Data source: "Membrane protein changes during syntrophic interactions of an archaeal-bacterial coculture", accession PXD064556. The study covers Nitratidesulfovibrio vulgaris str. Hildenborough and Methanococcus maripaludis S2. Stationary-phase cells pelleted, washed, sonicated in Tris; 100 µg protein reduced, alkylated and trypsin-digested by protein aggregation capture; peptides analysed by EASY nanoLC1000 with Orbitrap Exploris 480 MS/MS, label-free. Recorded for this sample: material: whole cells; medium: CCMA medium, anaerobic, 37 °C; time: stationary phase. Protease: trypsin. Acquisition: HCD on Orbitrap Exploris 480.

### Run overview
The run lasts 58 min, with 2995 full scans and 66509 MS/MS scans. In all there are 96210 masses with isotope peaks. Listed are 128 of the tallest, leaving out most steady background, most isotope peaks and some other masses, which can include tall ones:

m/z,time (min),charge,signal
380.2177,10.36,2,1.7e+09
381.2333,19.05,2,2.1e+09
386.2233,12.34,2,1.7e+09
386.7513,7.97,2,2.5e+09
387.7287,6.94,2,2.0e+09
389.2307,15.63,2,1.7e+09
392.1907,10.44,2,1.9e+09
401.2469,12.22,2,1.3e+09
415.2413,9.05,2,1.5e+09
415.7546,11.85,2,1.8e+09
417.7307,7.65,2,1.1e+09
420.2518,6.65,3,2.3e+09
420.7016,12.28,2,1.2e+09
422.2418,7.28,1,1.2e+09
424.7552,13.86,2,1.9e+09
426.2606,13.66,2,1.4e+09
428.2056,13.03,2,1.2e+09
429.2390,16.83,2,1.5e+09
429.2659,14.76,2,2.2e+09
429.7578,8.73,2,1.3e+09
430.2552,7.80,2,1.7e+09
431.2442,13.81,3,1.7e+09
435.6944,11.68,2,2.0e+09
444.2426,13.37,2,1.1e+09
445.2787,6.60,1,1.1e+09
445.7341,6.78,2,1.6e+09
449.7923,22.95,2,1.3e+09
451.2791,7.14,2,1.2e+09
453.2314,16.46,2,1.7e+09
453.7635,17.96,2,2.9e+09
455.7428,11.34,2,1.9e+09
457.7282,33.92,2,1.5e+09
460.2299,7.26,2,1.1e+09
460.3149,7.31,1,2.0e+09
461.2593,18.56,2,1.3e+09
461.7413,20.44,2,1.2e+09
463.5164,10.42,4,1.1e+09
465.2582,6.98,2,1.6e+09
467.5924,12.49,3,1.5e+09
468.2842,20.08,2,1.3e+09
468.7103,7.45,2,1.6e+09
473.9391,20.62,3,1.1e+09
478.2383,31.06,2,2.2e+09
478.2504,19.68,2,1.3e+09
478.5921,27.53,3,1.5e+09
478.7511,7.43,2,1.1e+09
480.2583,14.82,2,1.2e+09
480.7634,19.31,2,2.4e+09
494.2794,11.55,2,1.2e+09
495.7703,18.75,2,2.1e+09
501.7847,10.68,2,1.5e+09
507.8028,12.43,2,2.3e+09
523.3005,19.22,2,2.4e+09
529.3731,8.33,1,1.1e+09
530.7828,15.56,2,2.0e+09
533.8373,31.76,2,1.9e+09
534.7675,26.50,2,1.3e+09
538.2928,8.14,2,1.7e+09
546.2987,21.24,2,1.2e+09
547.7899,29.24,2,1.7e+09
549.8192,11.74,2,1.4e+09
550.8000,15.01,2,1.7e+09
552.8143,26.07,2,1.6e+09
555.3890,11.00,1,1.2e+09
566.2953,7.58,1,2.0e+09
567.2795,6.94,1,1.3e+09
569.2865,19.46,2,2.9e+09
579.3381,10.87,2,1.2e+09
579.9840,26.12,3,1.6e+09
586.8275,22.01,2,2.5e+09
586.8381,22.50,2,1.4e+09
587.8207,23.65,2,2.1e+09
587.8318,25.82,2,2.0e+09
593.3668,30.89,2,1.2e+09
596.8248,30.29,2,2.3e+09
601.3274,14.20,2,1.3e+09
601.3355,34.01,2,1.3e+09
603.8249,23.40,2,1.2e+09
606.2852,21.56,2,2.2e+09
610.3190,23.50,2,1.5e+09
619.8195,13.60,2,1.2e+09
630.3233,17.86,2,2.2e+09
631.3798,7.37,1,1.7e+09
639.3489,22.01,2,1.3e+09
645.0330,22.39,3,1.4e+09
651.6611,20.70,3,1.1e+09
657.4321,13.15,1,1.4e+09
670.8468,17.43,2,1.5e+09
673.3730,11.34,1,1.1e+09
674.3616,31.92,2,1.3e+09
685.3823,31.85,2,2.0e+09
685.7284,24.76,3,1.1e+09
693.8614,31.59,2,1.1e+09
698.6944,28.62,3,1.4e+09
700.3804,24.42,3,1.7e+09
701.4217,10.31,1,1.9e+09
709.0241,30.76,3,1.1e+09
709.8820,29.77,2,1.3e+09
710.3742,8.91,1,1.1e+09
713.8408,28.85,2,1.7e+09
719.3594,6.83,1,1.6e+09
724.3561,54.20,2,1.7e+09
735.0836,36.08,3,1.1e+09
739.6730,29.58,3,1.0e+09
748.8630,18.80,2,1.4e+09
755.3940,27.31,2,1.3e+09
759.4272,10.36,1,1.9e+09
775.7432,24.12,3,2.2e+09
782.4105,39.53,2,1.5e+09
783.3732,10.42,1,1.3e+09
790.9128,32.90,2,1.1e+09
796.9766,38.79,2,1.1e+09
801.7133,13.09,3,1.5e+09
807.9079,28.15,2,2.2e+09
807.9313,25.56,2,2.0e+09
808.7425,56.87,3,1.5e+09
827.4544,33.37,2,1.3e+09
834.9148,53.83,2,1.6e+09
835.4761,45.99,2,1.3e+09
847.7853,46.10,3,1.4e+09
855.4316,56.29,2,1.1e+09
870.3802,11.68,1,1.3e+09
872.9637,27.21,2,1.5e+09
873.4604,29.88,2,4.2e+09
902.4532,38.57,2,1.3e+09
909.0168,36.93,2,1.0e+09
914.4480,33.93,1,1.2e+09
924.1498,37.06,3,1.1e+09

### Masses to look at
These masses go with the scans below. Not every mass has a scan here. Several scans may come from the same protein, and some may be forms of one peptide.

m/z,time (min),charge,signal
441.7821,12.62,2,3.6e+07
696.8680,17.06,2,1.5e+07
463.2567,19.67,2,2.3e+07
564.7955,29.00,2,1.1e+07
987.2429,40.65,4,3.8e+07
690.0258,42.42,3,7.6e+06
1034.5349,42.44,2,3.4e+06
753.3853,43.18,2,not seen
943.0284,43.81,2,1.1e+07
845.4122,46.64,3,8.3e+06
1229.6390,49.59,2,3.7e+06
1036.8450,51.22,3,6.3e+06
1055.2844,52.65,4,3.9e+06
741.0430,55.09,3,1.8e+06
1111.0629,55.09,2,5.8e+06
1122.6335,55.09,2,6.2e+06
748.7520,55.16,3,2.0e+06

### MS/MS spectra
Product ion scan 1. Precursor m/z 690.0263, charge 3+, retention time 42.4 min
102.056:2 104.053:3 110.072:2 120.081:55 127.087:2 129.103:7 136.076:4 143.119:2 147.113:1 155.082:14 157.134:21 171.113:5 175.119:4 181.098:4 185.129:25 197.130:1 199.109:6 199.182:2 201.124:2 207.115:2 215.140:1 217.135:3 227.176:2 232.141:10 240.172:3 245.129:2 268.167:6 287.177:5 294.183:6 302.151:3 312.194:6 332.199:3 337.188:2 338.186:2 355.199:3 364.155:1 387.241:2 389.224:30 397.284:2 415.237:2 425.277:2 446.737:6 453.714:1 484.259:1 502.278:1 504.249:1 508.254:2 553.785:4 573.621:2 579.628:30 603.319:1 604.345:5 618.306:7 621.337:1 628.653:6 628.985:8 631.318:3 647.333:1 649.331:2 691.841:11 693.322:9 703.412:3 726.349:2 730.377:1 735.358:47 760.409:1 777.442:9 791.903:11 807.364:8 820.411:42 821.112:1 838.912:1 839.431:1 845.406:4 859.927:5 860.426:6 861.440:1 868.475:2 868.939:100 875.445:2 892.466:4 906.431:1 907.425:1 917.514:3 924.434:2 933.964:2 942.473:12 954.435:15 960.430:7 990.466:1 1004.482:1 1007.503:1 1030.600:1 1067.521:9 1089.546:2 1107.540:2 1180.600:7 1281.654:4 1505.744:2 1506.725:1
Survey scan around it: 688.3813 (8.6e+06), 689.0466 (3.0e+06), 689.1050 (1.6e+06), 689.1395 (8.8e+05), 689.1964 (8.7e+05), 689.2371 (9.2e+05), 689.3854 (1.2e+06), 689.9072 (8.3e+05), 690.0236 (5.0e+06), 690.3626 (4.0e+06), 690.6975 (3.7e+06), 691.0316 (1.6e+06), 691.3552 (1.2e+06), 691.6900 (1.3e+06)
Fragment matches: 175.12 is y1; 232.14 is y2; 181.10 is y3++; 508.25 is y4; 777.44 is y6; 389.22 is y6++; 892.47 is y7; 446.74 is y7++; 1007.50 is y8; 504.25 is y8++; 553.79 is y9++; 618.31 is y10++; 691.84 is y11++; 735.36 is y12++; 791.90 is y13++; 820.41 is y14++; 868.94 is y15++; 579.63 is y15+++; 942.47 is y16++; 628.65 is y16+++; 185.13 is b2; 332.20 is b3; 647.33 is y5-NH3; 760.41 is y6-NH3; 875.45 is y7-NH3; 990.47 is y8-NH3; 1089.55 is y9-NH3; 726.35 is y12-H2O++; 859.93 is y15-H2O++; 860.43 is y15-NH3++; 933.96 is y16-NH3++; 157.13 is a2; 127.09 is internal-PG-CO; 143.12 is internal-GI-CO; 155.08 is internal-PG; 171.11 is internal-GI; 201.12 is internal-IS; 217.14 is internal-FP-CO; 245.13 is internal-FP; 268.17 is internal-PGI; 302.15 is internal-FPG; 355.20 is internal-PGIS; 364.16 is internal-SFE; 415.24 is internal-LFPG; 102.06 is imm(E); 120.08 is imm(F); 628.99 is y16+++ M+1
Proposed sequence: ALFPGISFEVDDIRFEGR
Conf.: almost certain
Next best: none
Source protein: Polysaccharide biosynthesis protein/methyltransferase, putative (DVU_3006, Q726V0, Nitratidesulfovibrio vulgaris)

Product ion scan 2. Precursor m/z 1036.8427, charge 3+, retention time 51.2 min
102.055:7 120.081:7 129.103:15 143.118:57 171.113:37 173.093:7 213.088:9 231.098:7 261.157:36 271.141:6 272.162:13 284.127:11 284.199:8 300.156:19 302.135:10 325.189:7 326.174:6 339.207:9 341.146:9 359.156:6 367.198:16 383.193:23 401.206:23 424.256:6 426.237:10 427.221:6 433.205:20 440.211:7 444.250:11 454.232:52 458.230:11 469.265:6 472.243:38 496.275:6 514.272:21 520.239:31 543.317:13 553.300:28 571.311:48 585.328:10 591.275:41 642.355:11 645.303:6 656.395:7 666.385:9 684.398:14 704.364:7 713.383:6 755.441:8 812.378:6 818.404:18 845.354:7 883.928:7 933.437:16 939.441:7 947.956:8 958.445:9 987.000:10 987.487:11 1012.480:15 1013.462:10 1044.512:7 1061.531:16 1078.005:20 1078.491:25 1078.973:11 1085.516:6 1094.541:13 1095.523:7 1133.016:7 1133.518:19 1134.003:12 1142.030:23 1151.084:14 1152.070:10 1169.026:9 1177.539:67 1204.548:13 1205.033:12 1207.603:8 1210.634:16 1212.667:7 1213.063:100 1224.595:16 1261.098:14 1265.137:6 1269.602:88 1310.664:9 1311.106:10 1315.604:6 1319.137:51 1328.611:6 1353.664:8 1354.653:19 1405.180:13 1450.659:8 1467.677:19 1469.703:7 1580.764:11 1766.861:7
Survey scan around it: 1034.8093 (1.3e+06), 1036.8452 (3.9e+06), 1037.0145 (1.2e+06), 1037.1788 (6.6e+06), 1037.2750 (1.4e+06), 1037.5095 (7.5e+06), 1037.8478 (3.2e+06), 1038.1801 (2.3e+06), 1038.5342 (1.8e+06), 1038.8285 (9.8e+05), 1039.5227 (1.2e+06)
Fragment matches: 261.16 is y2; 433.21 is y4; 520.24 is y5; 591.28 is y6; 704.36 is y7; 818.40 is y8; 933.44 is y9; 1061.53 is y10; 1224.60 is y11; 1467.68 is y13; 1580.76 is y14; 1766.86 is y15; 883.93 is y15++; 947.96 is y16++; 1012.48 is y17++; 1078.01 is y18++; 1142.03 is y19++; 1177.54 is y20++; 1213.06 is y21++; 1269.60 is y22++; 1319.14 is y23++; 1354.65 is y24++; 1405.18 is y25++; 1469.70 is y26++; 171.11 is b2; 300.16 is b3; 401.21 is b4; 472.24 is b5; 571.31 is b6; 684.40 is b7; 755.44 is b8; 129.10 is y1-H2O; 359.16 is y3-NH3; 1044.51 is y10-NH3; 1450.66 is y13-NH3; 939.44 is y16-NH3++; 1133.02 is y19-H2O++; 1133.52 is y19-NH3++; 1169.03 is y20-NH3++; 1204.55 is y21-NH3++; 1261.10 is y22-NH3++; 383.19 is b4-H2O; 454.23 is b5-H2O; 553.30 is b6-H2O; 666.39 is b7-H2O; 143.12 is a2; 272.16 is a3; 444.25 is a5; 543.32 is a6; 173.09 is internal-TA; 213.09 is internal-ET-H2O; 231.10 is internal-ET; 271.14 is internal-AAQ; 284.13 is internal-ETA-H2O; 284.20 is internal-AVI; 302.14 is internal-ETA; 102.06 is imm(E)
Proposed sequence: GIETAVIAAQMEQWLNEYKDNIASGDNK
Conf.: almost certain
Next best: none
Source protein: Periplasmic [NiFe] hydrogenase large subunit (hynA-1, Q72AS0, Nitratidesulfovibrio vulgaris)

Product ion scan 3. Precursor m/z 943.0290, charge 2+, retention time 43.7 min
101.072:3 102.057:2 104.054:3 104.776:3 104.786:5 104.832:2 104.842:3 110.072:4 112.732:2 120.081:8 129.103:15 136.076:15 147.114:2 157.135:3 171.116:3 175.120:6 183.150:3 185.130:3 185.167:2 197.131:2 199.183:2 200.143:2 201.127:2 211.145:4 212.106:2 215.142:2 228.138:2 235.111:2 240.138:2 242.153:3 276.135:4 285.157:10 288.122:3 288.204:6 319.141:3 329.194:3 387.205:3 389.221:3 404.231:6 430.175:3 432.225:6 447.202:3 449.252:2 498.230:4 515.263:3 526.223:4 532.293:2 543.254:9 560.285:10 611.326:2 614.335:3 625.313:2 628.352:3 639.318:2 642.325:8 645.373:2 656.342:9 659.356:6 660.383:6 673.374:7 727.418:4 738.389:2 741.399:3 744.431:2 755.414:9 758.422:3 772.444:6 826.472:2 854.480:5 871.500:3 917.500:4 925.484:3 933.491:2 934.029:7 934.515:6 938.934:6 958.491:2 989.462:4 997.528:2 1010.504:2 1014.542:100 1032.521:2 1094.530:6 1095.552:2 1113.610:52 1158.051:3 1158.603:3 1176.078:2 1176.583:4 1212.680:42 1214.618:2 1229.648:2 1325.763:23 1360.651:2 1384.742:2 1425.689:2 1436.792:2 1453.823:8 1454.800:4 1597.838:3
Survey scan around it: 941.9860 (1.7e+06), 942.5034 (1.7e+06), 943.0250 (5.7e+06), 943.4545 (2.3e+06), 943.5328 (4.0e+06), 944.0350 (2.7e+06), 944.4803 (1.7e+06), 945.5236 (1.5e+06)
Fragment matches: 175.12 is y1; 329.19 is y3; 917.50 is y8; 1014.54 is y9; 1113.61 is y10; 1212.68 is y11; 1325.76 is y12; 1453.82 is y13; 727.42 is y13++; 171.12 is b2; 285.16 is b3; 432.23 is b4; 560.29 is b5; 673.37 is b6; 772.44 is b7; 871.50 is b8; 997.53 is y9-NH3; 1436.79 is y13-NH3; 543.25 is b5-NH3; 656.34 is b6-NH3; 755.41 is b7-NH3; 854.48 is b8-NH3; 404.23 is a4; 532.29 is a5; 645.37 is a6; 934.03 is precursor-H2O++; 934.52 is precursor-NH3++; 197.13 is internal-VP; 215.14 is internal-TL; 242.15 is internal-QL; 276.14 is internal-FQ; 319.14 is internal-GNF; 389.22 is internal-FQL; 447.20 is internal-GNFQ; 101.07 is imm(Q); 120.08 is imm(F)
Proposed sequence: IGNFQLVVPSTWTLGPR
Conf.: almost certain
Next best: none
Source protein: Periplasmic [NiFe] hydrogenase large subunit (hynA-1, Q72AS0, Nitratidesulfovibrio vulgaris)

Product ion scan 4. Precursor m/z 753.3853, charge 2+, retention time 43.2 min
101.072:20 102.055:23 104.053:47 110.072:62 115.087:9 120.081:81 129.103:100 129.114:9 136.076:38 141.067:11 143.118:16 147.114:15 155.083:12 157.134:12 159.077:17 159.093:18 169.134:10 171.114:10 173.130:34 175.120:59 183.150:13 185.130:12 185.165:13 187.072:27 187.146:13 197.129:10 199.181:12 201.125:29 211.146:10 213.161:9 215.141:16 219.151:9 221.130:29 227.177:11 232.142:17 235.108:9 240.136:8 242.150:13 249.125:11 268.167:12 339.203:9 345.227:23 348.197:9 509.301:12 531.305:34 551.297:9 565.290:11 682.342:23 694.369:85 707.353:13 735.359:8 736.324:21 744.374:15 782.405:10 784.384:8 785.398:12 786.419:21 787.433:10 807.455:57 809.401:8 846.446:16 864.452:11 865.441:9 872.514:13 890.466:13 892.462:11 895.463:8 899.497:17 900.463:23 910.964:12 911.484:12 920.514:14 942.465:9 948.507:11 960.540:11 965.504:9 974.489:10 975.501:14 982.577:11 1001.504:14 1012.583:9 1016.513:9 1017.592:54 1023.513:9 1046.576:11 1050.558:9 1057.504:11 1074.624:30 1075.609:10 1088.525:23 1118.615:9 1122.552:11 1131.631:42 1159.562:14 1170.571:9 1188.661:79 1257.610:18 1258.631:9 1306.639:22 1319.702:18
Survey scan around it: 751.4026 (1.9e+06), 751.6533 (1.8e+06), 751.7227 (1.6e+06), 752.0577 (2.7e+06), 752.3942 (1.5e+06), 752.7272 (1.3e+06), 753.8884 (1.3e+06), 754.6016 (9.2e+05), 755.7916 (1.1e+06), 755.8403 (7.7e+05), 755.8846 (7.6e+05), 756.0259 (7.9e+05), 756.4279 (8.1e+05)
Fragment matches: 175.12 is y1; 232.14 is y2; 345.23 is y3; 531.31 is y4; 694.37 is y5; 807.46 is y6; 1017.59 is y8; 509.30 is y8++; 1074.62 is y9; 1131.63 is y10; 1188.66 is y11; 1319.70 is y12; 187.07 is b2; 159.08 is a2; 744.37 is precursor-H2O++; 268.17 is internal-GPI; 102.06 is imm(E); 104.05 is imm(M); 129.11 is imm(R); 136.08 is imm(Y); 159.09 is imm(W)
Proposed sequence: GEMGGGPIIYWLGR
Conf.: almost certain
Next best: none
Source protein: Polysaccharide biosynthesis protein/methyltransferase, putative (DVU_3006, Q726V0, Nitratidesulfovibrio vulgaris)
Probably co-isolated: TVFASTFAMFATGR (2+), giving 201.13 is b2; 551.30 is y5; 682.34 is y6; 1088.53 is y10; 1159.56 is y11; 1306.64 is y12

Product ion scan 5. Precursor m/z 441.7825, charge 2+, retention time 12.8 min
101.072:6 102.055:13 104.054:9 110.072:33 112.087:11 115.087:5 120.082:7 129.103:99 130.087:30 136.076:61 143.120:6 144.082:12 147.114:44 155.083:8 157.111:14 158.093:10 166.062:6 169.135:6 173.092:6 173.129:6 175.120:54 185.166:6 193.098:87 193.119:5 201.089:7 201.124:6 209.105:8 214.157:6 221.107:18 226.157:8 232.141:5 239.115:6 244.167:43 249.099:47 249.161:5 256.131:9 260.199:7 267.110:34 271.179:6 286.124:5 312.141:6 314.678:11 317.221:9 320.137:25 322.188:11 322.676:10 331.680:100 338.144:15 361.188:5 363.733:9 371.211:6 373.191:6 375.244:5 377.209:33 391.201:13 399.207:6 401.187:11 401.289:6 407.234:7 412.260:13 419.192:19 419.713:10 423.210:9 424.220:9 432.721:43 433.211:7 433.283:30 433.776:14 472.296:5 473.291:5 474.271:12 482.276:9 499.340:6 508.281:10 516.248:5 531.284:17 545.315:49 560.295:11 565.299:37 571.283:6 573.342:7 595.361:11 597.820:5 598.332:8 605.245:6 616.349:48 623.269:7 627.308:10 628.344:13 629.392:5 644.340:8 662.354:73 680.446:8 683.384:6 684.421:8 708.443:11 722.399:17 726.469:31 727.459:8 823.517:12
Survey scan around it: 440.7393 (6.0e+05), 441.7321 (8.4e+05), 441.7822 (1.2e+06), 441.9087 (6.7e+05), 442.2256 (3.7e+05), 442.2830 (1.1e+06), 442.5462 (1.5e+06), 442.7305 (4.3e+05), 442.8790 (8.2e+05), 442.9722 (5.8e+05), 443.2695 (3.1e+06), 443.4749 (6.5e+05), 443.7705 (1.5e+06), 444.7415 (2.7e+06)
Fragment matches: 175.12 is y1; 401.29 is y3; 363.73 is y6++; 482.28 is b4; 595.36 is b5; 708.44 is b6; 157.11 is y1-H2O; 158.09 is y1-NH3; 271.18 is y2-NH3; 680.45 is a6; 102.06 is imm(E); 112.09 is imm(R-NH3)
Proposed sequence: RPVEILR
Conf.: highly likely
Next best: none
Source protein: Periplasmic [NiFe] hydrogenase large subunit (hynA-1, Q72AS0, Nitratidesulfovibrio vulgaris)
Probably co-isolated: GYPGTYPK (2+), giving 147.11 is y1; 244.17 is y2; 407.23 is y3; 508.28 is y4; 565.30 is y5; 662.35 is y6

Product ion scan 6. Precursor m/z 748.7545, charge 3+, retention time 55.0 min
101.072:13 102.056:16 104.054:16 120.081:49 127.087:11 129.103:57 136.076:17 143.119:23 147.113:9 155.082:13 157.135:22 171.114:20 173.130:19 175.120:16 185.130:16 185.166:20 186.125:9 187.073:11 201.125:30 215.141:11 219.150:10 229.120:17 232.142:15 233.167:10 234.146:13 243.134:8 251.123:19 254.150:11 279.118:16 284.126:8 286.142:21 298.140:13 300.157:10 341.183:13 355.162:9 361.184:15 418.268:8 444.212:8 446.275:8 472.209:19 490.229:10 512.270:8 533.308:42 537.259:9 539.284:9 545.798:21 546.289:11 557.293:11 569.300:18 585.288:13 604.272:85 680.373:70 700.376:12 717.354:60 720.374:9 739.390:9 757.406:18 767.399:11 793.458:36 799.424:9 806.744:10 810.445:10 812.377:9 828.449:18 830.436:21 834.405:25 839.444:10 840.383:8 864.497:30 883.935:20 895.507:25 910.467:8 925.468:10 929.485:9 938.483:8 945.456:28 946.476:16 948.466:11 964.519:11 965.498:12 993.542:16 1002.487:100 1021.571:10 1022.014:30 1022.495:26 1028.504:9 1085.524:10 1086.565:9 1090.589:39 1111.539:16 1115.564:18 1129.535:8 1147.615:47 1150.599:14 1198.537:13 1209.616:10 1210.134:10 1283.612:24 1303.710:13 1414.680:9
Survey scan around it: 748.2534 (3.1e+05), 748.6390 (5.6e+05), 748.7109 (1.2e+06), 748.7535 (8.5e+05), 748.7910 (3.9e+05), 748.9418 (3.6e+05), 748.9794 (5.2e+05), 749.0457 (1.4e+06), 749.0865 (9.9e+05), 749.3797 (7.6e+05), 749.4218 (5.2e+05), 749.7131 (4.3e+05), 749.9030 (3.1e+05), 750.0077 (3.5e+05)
Fragment matches: 175.12 is y1; 232.14 is y2; 446.28 is y4; 533.31 is y5; 680.37 is y6; 793.46 is y7; 864.50 is y8; 993.54 is y9; 1090.59 is y10; 545.80 is y10++; 1147.62 is y11; 1303.71 is y13; 171.11 is b2; 700.38 is b7; 757.41 is b8; 828.45 is b9; 254.15 is b3-H2O; 569.30 is b6-H2O; 739.39 is b8-H2O; 810.45 is b9-H2O; 143.12 is a2; 284.13 is internal-GPE; 298.14 is internal-PEA; 355.16 is internal-GPEA; 102.06 is imm(E); 120.08 is imm(F)
Proposed sequence: AVTDTVLGALGVGPEALFSTLGR
Conf.: almost certain
Next best: none
Source protein: Periplasmic [NiFe] hydrogenase large subunit (hynA-1, Q72AS0, Nitratidesulfovibrio vulgaris)

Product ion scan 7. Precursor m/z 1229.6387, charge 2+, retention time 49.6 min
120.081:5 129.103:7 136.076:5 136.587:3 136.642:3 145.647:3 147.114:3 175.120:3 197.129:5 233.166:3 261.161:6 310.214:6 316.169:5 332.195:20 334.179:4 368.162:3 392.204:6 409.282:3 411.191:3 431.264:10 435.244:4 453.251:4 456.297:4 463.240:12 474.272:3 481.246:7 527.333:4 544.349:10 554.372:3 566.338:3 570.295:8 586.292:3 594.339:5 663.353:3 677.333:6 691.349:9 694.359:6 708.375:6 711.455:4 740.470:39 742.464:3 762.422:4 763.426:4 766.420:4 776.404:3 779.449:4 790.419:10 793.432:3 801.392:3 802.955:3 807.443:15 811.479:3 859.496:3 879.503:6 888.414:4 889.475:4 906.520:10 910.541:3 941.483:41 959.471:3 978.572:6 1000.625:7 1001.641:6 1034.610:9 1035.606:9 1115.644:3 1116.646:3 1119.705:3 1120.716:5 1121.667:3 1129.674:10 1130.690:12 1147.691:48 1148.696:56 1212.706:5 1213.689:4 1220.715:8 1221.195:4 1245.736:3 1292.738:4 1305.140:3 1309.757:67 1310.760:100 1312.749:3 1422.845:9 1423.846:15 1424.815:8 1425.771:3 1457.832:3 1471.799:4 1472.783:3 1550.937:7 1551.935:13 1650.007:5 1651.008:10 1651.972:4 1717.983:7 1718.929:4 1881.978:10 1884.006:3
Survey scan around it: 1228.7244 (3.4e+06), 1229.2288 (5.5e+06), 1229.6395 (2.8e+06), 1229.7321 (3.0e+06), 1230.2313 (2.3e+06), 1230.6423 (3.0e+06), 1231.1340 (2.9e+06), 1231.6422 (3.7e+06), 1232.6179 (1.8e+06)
Fragment matches: 175.12 is y1; 456.30 is y4; 527.33 is y5; 711.46 is y7; 941.48 is y18++; 261.16 is b2; 392.20 is b3; 463.24 is b4; 879.50 is y9-H2O; 233.17 is a2; 435.24 is a4; 120.08 is imm(F)
Proposed sequence: FIMALPPSEGPFWSADAIAPLAR picked at isotope +1
Conf.: about even
Next best: none
Source protein: Polysaccharide biosynthesis protein/methyltransferase, putative (DVU_3006, Q726V0, Nitratidesulfovibrio vulgaris), if the peptide is right

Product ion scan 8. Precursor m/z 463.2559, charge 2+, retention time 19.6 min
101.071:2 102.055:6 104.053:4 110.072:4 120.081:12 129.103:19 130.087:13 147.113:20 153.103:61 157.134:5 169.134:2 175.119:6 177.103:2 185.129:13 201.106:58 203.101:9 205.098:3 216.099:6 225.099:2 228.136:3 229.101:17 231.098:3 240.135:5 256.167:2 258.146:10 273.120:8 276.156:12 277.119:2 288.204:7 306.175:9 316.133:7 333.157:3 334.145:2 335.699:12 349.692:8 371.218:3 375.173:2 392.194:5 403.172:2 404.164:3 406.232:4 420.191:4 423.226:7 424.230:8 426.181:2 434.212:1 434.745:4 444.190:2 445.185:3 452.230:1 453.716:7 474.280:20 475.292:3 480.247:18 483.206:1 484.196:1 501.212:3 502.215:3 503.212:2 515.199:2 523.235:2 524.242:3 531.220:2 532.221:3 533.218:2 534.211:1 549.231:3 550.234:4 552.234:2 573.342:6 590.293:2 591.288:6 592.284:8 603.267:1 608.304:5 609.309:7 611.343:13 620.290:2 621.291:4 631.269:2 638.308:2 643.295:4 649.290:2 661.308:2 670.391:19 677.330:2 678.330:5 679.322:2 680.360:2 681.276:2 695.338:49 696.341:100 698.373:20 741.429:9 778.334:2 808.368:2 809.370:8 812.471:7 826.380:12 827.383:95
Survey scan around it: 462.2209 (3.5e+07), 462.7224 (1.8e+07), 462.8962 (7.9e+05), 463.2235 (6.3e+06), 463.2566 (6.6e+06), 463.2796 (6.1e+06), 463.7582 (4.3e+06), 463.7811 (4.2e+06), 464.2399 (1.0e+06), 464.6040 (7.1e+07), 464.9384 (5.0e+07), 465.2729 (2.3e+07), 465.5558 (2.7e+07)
Fragment matches: 175.12 is y1; 288.20 is y2; 474.28 is y3; 611.34 is y4; 306.18 is y4++; 698.37 is y5; 349.69 is y5++; 406.23 is y6++; 434.75 is y7++; 228.14 is b3; 452.23 is b5; 638.31 is b6; 680.36 is y5-H2O; 434.21 is b5-H2O; 620.29 is b6-H2O; 424.23 is a5; 110.07 is imm(H)
Proposed sequence: GGLSHWIR
Conf.: highly likely
Next best: none
Source protein: Periplasmic [NiFe] hydrogenase large subunit (hynA-1, Q72AS0, Nitratidesulfovibrio vulgaris)
Probably co-isolated: IAAPVGELR (2+), giving 185.13 is b2; 256.17 is b3; 670.39 is y6; 741.43 is y7; 812.47 is y8

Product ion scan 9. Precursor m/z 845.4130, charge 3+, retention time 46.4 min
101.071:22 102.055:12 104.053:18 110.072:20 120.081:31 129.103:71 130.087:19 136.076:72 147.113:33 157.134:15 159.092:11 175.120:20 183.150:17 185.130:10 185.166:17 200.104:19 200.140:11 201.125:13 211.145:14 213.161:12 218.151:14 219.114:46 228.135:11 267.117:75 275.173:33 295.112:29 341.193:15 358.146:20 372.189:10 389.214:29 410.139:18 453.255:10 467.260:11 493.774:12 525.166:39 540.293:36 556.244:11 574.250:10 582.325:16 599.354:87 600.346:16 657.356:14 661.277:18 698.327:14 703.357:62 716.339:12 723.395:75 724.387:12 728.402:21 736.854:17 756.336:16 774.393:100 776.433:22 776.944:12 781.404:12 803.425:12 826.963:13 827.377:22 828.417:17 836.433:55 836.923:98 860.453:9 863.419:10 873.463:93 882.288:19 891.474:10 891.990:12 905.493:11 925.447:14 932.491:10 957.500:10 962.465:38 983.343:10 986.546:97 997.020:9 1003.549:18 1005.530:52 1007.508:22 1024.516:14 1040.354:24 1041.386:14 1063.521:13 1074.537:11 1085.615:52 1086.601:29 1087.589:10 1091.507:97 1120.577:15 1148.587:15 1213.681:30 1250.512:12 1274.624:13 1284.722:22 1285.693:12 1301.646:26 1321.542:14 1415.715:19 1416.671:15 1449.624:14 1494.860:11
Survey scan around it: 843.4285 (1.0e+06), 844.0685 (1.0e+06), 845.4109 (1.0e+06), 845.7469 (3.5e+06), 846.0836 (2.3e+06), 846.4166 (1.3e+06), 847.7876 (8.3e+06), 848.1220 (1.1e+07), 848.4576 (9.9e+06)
Fragment matches: 147.11 is y1; 341.19 is y3; 540.29 is y5; 703.36 is y6; 774.39 is y7; 873.46 is y8; 986.55 is y9; 493.77 is y9++; 1085.62 is y10; 1213.68 is y11; 1284.72 is y12; 1494.86 is y14; 776.43 is y15++; 826.96 is y16++; 891.47 is y17++; 1005.53 is y19++; 295.11 is b2; 410.14 is b3; 525.17 is b4; 882.29 is b7; 983.34 is b8; 1040.35 is b9; 1250.51 is b11; 1321.54 is b12; 1449.62 is b13; 129.10 is y1-H2O; 130.09 is y1-NH3; 997.02 is y19-NH3++; 267.12 is a2; 157.13 is internal-LA-CO; 183.15 is internal-PL-CO; 185.13 is internal-LA; 185.17 is internal-VL-CO; 200.10 is internal-AQ; 200.14 is internal-QV-CO; 211.15 is internal-PL; 213.16 is internal-VL; 228.14 is internal-QV; 358.15 is internal-PME; 101.07 is imm(Q); 102.06 is imm(E); 104.05 is imm(M); 110.07 is imm(H); 136.08 is imm(Y)
Proposed sequence: YMDDPMETGPLAQVLVAYAQGHK
Conf.: almost certain
Next best: none
Source protein: Periplasmic [NiFe] hydrogenase large subunit (hynA-1, Q72AS0, Nitratidesulfovibrio vulgaris)

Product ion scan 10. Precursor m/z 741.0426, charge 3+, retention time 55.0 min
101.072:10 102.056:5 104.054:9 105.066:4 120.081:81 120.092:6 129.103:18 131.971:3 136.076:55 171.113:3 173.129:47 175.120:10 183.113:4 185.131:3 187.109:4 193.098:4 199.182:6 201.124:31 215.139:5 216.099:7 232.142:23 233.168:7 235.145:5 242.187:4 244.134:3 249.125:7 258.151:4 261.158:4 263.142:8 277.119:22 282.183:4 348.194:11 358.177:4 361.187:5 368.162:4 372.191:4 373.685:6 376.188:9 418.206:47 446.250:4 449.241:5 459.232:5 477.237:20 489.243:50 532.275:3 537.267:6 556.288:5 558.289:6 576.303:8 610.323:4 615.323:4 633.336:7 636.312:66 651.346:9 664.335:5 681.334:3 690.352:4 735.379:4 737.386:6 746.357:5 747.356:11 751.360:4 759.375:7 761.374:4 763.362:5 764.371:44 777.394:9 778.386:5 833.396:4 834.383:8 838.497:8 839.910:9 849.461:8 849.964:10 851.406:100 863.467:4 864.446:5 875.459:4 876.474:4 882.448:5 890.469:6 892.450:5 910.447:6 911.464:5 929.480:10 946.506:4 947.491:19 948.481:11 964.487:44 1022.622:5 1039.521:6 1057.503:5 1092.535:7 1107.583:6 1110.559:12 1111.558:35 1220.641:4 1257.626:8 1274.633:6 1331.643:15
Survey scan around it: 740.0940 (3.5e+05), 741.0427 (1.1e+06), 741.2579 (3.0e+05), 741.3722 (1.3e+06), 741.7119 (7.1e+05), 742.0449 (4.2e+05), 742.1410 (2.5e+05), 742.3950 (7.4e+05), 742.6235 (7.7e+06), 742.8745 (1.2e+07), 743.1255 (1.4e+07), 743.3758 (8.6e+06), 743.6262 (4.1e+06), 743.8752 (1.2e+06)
Fragment matches: 175.12 is y1; 232.14 is y2; 361.19 is y3; 418.21 is y4; 489.24 is y5; 636.31 is y6; 764.37 is y7; 851.41 is y8; 964.49 is y9; 1111.56 is y10; 556.29 is y10++; 1274.63 is y11; 1331.64 is y12; 201.12 is b2; 348.19 is b3; 477.24 is b4; 576.30 is b5; 633.34 is b6; 777.39 is b8; 890.47 is b9; 947.49 is b10; 1110.56 is b11; 1257.63 is b12; 746.36 is y7-H2O; 747.36 is y7-NH3; 373.69 is y7-H2O++; 833.40 is y8-H2O; 834.38 is y8-NH3; 183.11 is b2-H2O; 459.23 is b4-H2O; 558.29 is b5-H2O; 615.32 is b6-H2O; 759.38 is b8-H2O; 929.48 is b10-H2O; 1092.54 is b11-H2O; 173.13 is a2; 449.24 is a4; 171.11 is internal-GL; 216.10 is internal-SQ; 249.13 is internal-FE-CO; 277.12 is internal-FE; 358.18 is internal-VFE-H2O; 368.16 is internal-GYF; 376.19 is internal-VFE; 101.07 is imm(Q); 102.06 is imm(E); 120.08 is imm(F); 136.08 is imm(Y)
Proposed sequence: TVFEVGSGLGYFLSQFAGEGR
Conf.: almost certain
Next best: none
Source protein: Polysaccharide biosynthesis protein/methyltransferase, putative (DVU_3006, Q726V0, Nitratidesulfovibrio vulgaris)

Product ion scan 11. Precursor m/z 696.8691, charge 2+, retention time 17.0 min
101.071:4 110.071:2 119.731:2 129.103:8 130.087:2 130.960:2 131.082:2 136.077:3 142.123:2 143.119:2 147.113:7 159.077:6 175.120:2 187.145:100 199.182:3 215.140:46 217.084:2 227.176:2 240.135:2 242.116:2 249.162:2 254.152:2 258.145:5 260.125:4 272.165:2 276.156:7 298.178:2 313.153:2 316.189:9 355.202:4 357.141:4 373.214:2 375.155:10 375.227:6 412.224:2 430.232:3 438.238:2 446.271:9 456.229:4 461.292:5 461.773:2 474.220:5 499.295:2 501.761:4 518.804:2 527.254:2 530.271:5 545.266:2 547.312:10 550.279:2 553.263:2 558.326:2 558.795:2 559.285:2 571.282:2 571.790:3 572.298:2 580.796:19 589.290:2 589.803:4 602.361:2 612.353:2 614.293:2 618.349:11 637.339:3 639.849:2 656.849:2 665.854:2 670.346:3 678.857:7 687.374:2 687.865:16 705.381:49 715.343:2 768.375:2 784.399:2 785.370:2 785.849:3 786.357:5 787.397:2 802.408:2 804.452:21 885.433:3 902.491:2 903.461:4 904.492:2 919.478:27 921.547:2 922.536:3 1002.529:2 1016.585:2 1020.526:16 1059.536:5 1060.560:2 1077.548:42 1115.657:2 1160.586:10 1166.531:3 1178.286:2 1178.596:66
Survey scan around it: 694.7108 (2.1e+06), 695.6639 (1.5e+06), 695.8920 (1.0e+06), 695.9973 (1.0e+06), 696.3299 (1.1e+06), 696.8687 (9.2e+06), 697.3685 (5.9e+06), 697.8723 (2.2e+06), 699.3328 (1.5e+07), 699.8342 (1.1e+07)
Fragment matches: 147.11 is y1; 276.16 is y2; 375.23 is y3; 547.31 is y5; 618.35 is y6; 705.38 is y7; 804.45 is y8; 919.48 is y9; 1020.53 is y10; 1077.55 is y11; 1178.60 is y12; 589.80 is y12++; 215.14 is b2; 316.19 is b3; 373.21 is b4; 589.29 is b6; 129.10 is y1-H2O; 130.09 is y1-NH3; 258.15 is y2-H2O; 687.37 is y7-H2O; 501.76 is y10-H2O++; 1059.54 is y11-H2O; 530.27 is y11-H2O++; 1160.59 is y12-H2O; 580.80 is y12-H2O++; 637.34 is y13-H2O++; 298.18 is b3-H2O; 355.20 is b4-H2O; 670.35 is b7-H2O; 187.15 is a2; 687.87 is precursor-H2O++; 131.08 is internal-TG-CO; 159.08 is internal-TG; 217.08 is internal-TD; 242.12 is internal-TGT-H2O; 254.15 is internal-LTG-H2O; 260.13 is internal-TGT; 272.17 is internal-LTG; 375.16 is internal-TGTD
Proposed sequence: TLTGTDVSATAVEK
Conf.: almost certain
Next best: none
Source protein: Polysaccharide biosynthesis protein/methyltransferase, putative (DVU_3006, Q726V0, Nitratidesulfovibrio vulgaris)

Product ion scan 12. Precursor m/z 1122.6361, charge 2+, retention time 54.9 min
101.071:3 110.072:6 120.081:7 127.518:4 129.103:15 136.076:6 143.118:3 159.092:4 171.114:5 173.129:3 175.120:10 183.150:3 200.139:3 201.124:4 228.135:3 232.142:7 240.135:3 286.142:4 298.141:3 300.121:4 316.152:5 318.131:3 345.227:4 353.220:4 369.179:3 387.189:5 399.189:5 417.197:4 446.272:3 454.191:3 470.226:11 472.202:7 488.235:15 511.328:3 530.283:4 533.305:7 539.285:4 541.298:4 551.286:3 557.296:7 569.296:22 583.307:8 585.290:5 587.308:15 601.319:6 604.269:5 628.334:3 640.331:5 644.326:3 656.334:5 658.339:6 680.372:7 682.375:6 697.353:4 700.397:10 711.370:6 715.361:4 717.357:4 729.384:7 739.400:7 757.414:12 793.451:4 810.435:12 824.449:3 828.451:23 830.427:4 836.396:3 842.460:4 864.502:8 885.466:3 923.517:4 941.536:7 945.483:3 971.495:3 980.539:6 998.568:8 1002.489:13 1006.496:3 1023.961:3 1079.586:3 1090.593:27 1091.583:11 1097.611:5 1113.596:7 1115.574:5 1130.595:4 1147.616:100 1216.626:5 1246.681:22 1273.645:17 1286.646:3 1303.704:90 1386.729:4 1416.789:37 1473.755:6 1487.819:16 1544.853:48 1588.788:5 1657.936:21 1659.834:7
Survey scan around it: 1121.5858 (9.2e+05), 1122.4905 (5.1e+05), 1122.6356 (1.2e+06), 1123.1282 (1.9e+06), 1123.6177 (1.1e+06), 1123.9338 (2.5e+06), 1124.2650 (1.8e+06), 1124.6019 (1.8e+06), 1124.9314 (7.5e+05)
Same neutral mass as scan 6, at another charge and at about the same time. The peaks in common include that scan's y4, y5, y6, y7, y8, y10, y11 and y13.
Fragment matches: 175.12 is y1; 232.14 is y2; 345.23 is y3; 446.27 is y4; 533.31 is y5; 680.37 is y6; 793.45 is y7; 864.50 is y8; 1090.59 is y10; 1147.62 is y11; 1246.68 is y12; 1303.70 is y13; 1416.79 is y14; 1487.82 is y15; 1544.85 is y16; 1657.94 is y17; 171.11 is b2; 387.19 is b4; 488.24 is b5; 587.31 is b6; 700.40 is b7; 757.41 is b8; 828.45 is b9; 941.54 is b10; 998.57 is b11; 1097.61 is b12; 1130.60 is y11-NH3; 369.18 is b4-H2O; 470.23 is b5-H2O; 569.30 is b6-H2O; 682.38 is b7-H2O; 739.40 is b8-H2O; 810.44 is b9-H2O; 923.52 is b10-H2O; 980.54 is b11-H2O; 143.12 is a2; 173.13 is internal-VT-CO; 201.12 is internal-VT; 298.14 is internal-PEA; 300.12 is internal-TDT-H2O; 316.15 is internal-VTD; 318.13 is internal-TDT; 417.20 is internal-VTDT; 120.08 is imm(F)
Proposed sequence: AVTDTVLGALGVGPEALFSTLGR
Conf.: highly likely
Next best: none
Source protein: Periplasmic [NiFe] hydrogenase large subunit (hynA-1, Q72AS0, Nitratidesulfovibrio vulgaris)

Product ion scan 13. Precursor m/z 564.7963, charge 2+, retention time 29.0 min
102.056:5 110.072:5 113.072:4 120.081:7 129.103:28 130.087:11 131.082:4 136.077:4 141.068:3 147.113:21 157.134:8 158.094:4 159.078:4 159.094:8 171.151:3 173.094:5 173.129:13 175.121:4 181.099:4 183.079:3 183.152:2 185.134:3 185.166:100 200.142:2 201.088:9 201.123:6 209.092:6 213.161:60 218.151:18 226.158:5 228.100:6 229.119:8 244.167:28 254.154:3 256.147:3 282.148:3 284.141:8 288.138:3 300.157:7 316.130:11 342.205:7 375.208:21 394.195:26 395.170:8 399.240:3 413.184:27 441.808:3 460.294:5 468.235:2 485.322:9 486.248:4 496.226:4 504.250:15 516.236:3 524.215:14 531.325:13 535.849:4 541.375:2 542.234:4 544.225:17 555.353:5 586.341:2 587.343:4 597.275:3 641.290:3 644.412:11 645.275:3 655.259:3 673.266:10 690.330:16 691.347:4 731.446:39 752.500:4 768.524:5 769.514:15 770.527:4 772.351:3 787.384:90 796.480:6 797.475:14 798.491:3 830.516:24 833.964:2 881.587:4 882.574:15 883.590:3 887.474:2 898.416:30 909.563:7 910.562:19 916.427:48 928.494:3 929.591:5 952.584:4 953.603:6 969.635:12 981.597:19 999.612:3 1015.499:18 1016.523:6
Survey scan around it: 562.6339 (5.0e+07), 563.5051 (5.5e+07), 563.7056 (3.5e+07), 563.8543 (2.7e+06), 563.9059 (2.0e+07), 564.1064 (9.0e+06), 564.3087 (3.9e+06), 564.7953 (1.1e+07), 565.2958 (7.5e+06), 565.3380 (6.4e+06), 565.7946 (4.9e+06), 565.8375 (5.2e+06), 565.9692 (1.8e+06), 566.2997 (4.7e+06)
Fragment matches: 147.11 is y1; 244.17 is y2; 375.21 is y3; 504.25 is y4; 690.33 is y5; 787.38 is y6; 394.20 is y6++; 916.43 is y7; 1015.50 is y8; 213.16 is b2; 342.21 is b3; 129.10 is y1-H2O; 130.09 is y1-NH3; 226.16 is y2-H2O; 898.42 is y7-H2O; 185.17 is a2; 201.12 is internal-VE-CO; 229.12 is internal-VE; 256.15 is internal-PW-CO; 284.14 is internal-PW; 288.14 is internal-WE-CO; 316.13 is internal-WE; 395.17 is internal-EPW-H2O; 413.18 is internal-EPW; 544.23 is internal-PWEM; 102.06 is imm(E); 159.09 is imm(W)
Proposed sequence: IVEPWEMPK
Conf.: almost certain
Next best: none
Source protein: Periplasmic [NiFe] hydrogenase large subunit (hynA-1, Q72AS0, Nitratidesulfovibrio vulgaris)
Probably co-isolated: EAVVSLAATLR (2+), giving 175.12 is y1; 201.09 is b2; 300.16 is b3; 531.33 is y5; 644.41 is y6; 731.45 is y7; 830.52 is y8

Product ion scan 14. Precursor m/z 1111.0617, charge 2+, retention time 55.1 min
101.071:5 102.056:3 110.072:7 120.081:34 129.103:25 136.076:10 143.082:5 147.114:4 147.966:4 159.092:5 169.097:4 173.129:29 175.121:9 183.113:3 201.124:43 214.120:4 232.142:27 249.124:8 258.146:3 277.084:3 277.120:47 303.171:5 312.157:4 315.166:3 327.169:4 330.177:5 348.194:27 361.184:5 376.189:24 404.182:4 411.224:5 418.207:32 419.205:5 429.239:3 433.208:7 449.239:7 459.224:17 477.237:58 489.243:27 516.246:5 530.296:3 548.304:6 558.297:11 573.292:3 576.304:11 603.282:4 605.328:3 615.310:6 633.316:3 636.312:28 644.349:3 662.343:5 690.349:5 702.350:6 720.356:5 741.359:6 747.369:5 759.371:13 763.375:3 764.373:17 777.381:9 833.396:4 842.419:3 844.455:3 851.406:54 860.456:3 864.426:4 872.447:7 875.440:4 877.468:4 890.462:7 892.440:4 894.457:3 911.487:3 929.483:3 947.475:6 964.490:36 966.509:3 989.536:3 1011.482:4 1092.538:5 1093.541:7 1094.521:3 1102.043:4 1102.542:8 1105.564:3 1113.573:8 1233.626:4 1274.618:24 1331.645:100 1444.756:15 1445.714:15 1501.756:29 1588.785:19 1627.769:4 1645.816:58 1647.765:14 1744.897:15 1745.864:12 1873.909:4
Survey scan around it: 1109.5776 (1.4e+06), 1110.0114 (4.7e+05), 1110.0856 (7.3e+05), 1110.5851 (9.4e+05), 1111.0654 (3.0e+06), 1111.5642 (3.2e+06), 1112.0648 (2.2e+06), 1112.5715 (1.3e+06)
The same neutral mass as scan 10, at another charge and at about the same time. Recurring here: that scan's y4, y5, y6, y7, y8, y9, y11 and y12.
Fragment matches: 175.12 is y1; 232.14 is y2; 361.18 is y3; 418.21 is y4; 489.24 is y5; 636.31 is y6; 764.37 is y7; 851.41 is y8; 964.49 is y9; 1274.62 is y11; 1331.65 is y12; 1501.76 is y14; 1588.79 is y15; 1645.82 is y16; 1873.91 is y18; 201.12 is b2; 348.19 is b3; 477.24 is b4; 576.30 is b5; 720.36 is b7; 777.38 is b8; 890.46 is b9; 947.48 is b10; 833.40 is y8-H2O; 1093.54 is y10-H2O; 1094.52 is y10-NH3; 864.43 is y17-NH3++; 183.11 is b2-H2O; 459.22 is b4-H2O; 558.30 is b5-H2O; 615.31 is b6-H2O; 702.35 is b7-H2O; 759.37 is b8-H2O; 872.45 is b9-H2O; 929.48 is b10-H2O; 1092.54 is b11-H2O; 173.13 is a2; 449.24 is a4; 1102.04 is precursor-H2O++; 1102.54 is precursor-NH3++; 249.12 is internal-FE-CO; 258.15 is internal-SGL; 277.12 is internal-FE; 315.17 is internal-GSGL; 376.19 is internal-VFE; 433.21 is internal-FEVG; 101.07 is imm(Q); 102.06 is imm(E); 120.08 is imm(F); 136.08 is imm(Y)
Proposed sequence: TVFEVGSGLGYFLSQFAGEGR
Conf.: almost certain
Next best: none
Source protein: Polysaccharide biosynthesis protein/methyltransferase, putative (DVU_3006, Q726V0, Nitratidesulfovibrio vulgaris)

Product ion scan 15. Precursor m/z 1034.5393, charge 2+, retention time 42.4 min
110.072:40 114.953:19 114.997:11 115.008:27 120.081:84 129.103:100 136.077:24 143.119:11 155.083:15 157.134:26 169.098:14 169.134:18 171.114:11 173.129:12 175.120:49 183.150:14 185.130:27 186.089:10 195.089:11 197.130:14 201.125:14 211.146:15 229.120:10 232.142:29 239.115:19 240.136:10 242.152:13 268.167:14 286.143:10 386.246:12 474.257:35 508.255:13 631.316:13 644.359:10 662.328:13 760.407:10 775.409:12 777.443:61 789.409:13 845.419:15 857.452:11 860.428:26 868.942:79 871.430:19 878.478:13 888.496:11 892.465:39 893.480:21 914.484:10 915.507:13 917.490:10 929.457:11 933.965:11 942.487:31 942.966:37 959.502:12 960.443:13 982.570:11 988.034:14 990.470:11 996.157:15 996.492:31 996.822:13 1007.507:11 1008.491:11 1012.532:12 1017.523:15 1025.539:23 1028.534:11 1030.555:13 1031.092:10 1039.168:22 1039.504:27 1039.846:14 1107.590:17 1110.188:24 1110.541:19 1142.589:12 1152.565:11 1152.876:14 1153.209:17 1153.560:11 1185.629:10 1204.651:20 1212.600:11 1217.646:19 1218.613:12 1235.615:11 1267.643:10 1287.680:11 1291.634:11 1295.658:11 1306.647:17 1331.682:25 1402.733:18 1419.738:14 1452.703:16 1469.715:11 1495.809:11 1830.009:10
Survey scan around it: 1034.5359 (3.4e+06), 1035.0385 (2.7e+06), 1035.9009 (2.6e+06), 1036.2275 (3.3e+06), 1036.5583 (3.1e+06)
Same neutral mass as scan 1, in a different charge state and at about the same time. Shared peaks include scan 1's y1, y2, y4, y6, y7, y8, y15++ and y16++.
Fragment matches: 175.12 is y1; 232.14 is y2; 508.26 is y4; 777.44 is y6; 892.47 is y7; 1007.51 is y8; 1235.62 is y10; 1469.72 is y12; 868.94 is y15++; 942.49 is y16++; 185.13 is b2; 1291.63 is b12; 990.47 is y8-NH3; 1452.70 is y12-NH3; 860.43 is y15-NH3++; 933.97 is y16-NH3++; 157.13 is a2; 1025.54 is precursor-H2O++; 268.17 is internal-PGI; 631.32 is internal-PGISFE; 120.08 is imm(F)
Proposed sequence: ALFPGISFEVDDIRFEGR
Conf.: almost certain
Next best: none
Source protein: Polysaccharide biosynthesis protein/methyltransferase, putative (DVU_3006, Q726V0, Nitratidesulfovibrio vulgaris)

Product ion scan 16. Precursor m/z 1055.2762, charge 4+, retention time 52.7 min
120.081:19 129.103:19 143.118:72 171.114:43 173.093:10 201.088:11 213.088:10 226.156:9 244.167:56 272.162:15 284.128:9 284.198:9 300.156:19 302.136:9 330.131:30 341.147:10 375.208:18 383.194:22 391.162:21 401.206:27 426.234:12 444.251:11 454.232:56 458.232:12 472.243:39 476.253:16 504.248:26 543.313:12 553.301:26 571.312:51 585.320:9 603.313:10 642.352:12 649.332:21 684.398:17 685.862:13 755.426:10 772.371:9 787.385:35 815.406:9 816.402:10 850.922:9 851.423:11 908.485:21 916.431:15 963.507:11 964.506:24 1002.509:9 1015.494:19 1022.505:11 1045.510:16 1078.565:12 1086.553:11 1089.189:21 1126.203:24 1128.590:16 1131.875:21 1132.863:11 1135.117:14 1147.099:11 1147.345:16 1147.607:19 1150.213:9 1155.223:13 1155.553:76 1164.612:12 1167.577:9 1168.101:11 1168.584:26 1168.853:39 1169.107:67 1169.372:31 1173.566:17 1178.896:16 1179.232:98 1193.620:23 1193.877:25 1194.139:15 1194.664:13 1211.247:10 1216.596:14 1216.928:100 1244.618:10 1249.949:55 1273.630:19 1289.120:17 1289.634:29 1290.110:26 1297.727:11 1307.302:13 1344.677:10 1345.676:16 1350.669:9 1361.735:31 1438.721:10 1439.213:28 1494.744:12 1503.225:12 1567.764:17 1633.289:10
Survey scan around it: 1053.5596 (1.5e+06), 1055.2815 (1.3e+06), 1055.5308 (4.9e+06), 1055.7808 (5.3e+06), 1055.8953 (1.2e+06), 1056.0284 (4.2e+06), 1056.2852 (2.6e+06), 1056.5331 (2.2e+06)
Against scan 2, this peptide measures about 1109.57 Da heavier. Recurring here: that scan's b2, b3, b4, b5, b6, b7 and b8. Shifted by that mass, divided by the ion's charge: that scan's y15++ to 1438.72 (y24++ here).
Fragment matches: 244.17 is y2; 375.21 is y3; 504.25 is y4; 787.39 is y6; 916.43 is y7; 1015.49 is y8; 1128.59 is y9; 685.86 is y11++; 815.41 is y14++; 850.92 is y15++; 964.51 is y17++; 1167.58 is y20++; 1289.12 is y22++; 1345.68 is y23++; 1438.72 is y24++; 1155.22 is y29+++; 1178.90 is y30+++; 1216.60 is y31+++; 171.11 is b2; 300.16 is b3; 401.21 is b4; 472.24 is b5; 571.31 is b6; 684.40 is b7; 755.43 is b8; 129.10 is y1-H2O; 226.16 is y2-H2O; 383.19 is b4-H2O; 454.23 is b5-H2O; 553.30 is b6-H2O; 143.12 is a2; 272.16 is a3; 444.25 is a5; 543.31 is a6; 284.13 is internal-ETA-H2O; 284.20 is internal-AVI; 302.14 is internal-ETA; 851.42 is y15++ M+1; 1439.21 is y24++ M+1
Proposed sequence: GIETAVIAAQMEQWLNEYKDNIASGDNKIVEPWEMPK
Conf.: almost certain
Next best: none
Source protein: Periplasmic [NiFe] hydrogenase large subunit (hynA-1, Q72AS0, Nitratidesulfovibrio vulgaris)

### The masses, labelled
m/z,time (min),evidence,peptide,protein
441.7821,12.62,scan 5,RPVEILR,hynA-1
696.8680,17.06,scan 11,TLTGTDVSATAVEK,"Polysaccharide biosynthesis protein/methyltransferase, putative (Q726V0)"
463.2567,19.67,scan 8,GGLSHWIR,hynA-1
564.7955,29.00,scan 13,IVEPWEMPK,hynA-1
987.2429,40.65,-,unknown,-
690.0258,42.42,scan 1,ALFPGISFEVDDIRFEGR,"Polysaccharide biosynthesis protein/methyltransferase, putative (Q726V0)"
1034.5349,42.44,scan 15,ALFPGISFEVDDIRFEGR,"Polysaccharide biosynthesis protein/methyltransferase, putative (Q726V0)"
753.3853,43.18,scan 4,GEMGGGPIIYWLGR,"Polysaccharide biosynthesis protein/methyltransferase, putative (Q726V0)"
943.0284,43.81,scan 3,IGNFQLVVPSTWTLGPR,hynA-1
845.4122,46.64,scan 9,YMDDPMETGPLAQVLVAYAQGHK,hynA-1
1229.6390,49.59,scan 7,FIMALPPSEGPFWSADAIAPLAR picked at isotope +1 (uncertain),"Polysaccharide biosynthesis protein/methyltransferase, putative (Q726V0), if the peptide is right"
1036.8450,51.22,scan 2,GIETAVIAAQMEQWLNEYKDNIASGDNK,hynA-1
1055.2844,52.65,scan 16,GIETAVIAAQMEQWLNEYKDNIASGDNKIVEPWEMPK,hynA-1
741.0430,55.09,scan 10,TVFEVGSGLGYFLSQFAGEGR,"Polysaccharide biosynthesis protein/methyltransferase, putative (Q726V0)"
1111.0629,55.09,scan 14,TVFEVGSGLGYFLSQFAGEGR,"Polysaccharide biosynthesis protein/methyltransferase, putative (Q726V0)"
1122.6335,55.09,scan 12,AVTDTVLGALGVGPEALFSTLGR,hynA-1
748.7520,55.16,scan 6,AVTDTVLGALGVGPEALFSTLGR,hynA-1

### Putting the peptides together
- Scans 1, 4, 10, 11, 14 and 15: 4 peptides of Polysaccharide biosynthesis protein/methyltransferase, putative (DVU_3006, Q726V0, Nitratidesulfovibrio vulgaris). These scans cover residues 302-336, 339-356 and 437-450 of its 453 residues. Scan 7 may belong here too.
- Scans 2, 3, 5, 6, 8, 9, 12, 13 and 16: 8 peptides of Periplasmic [NiFe] hydrogenase large subunit (hynA-1, Q72AS0, Nitratidesulfovibrio vulgaris). These scans cover residues 377-399, 403-425, 430-466, 479-486, 492-508 and 531-537 of its 566 residues.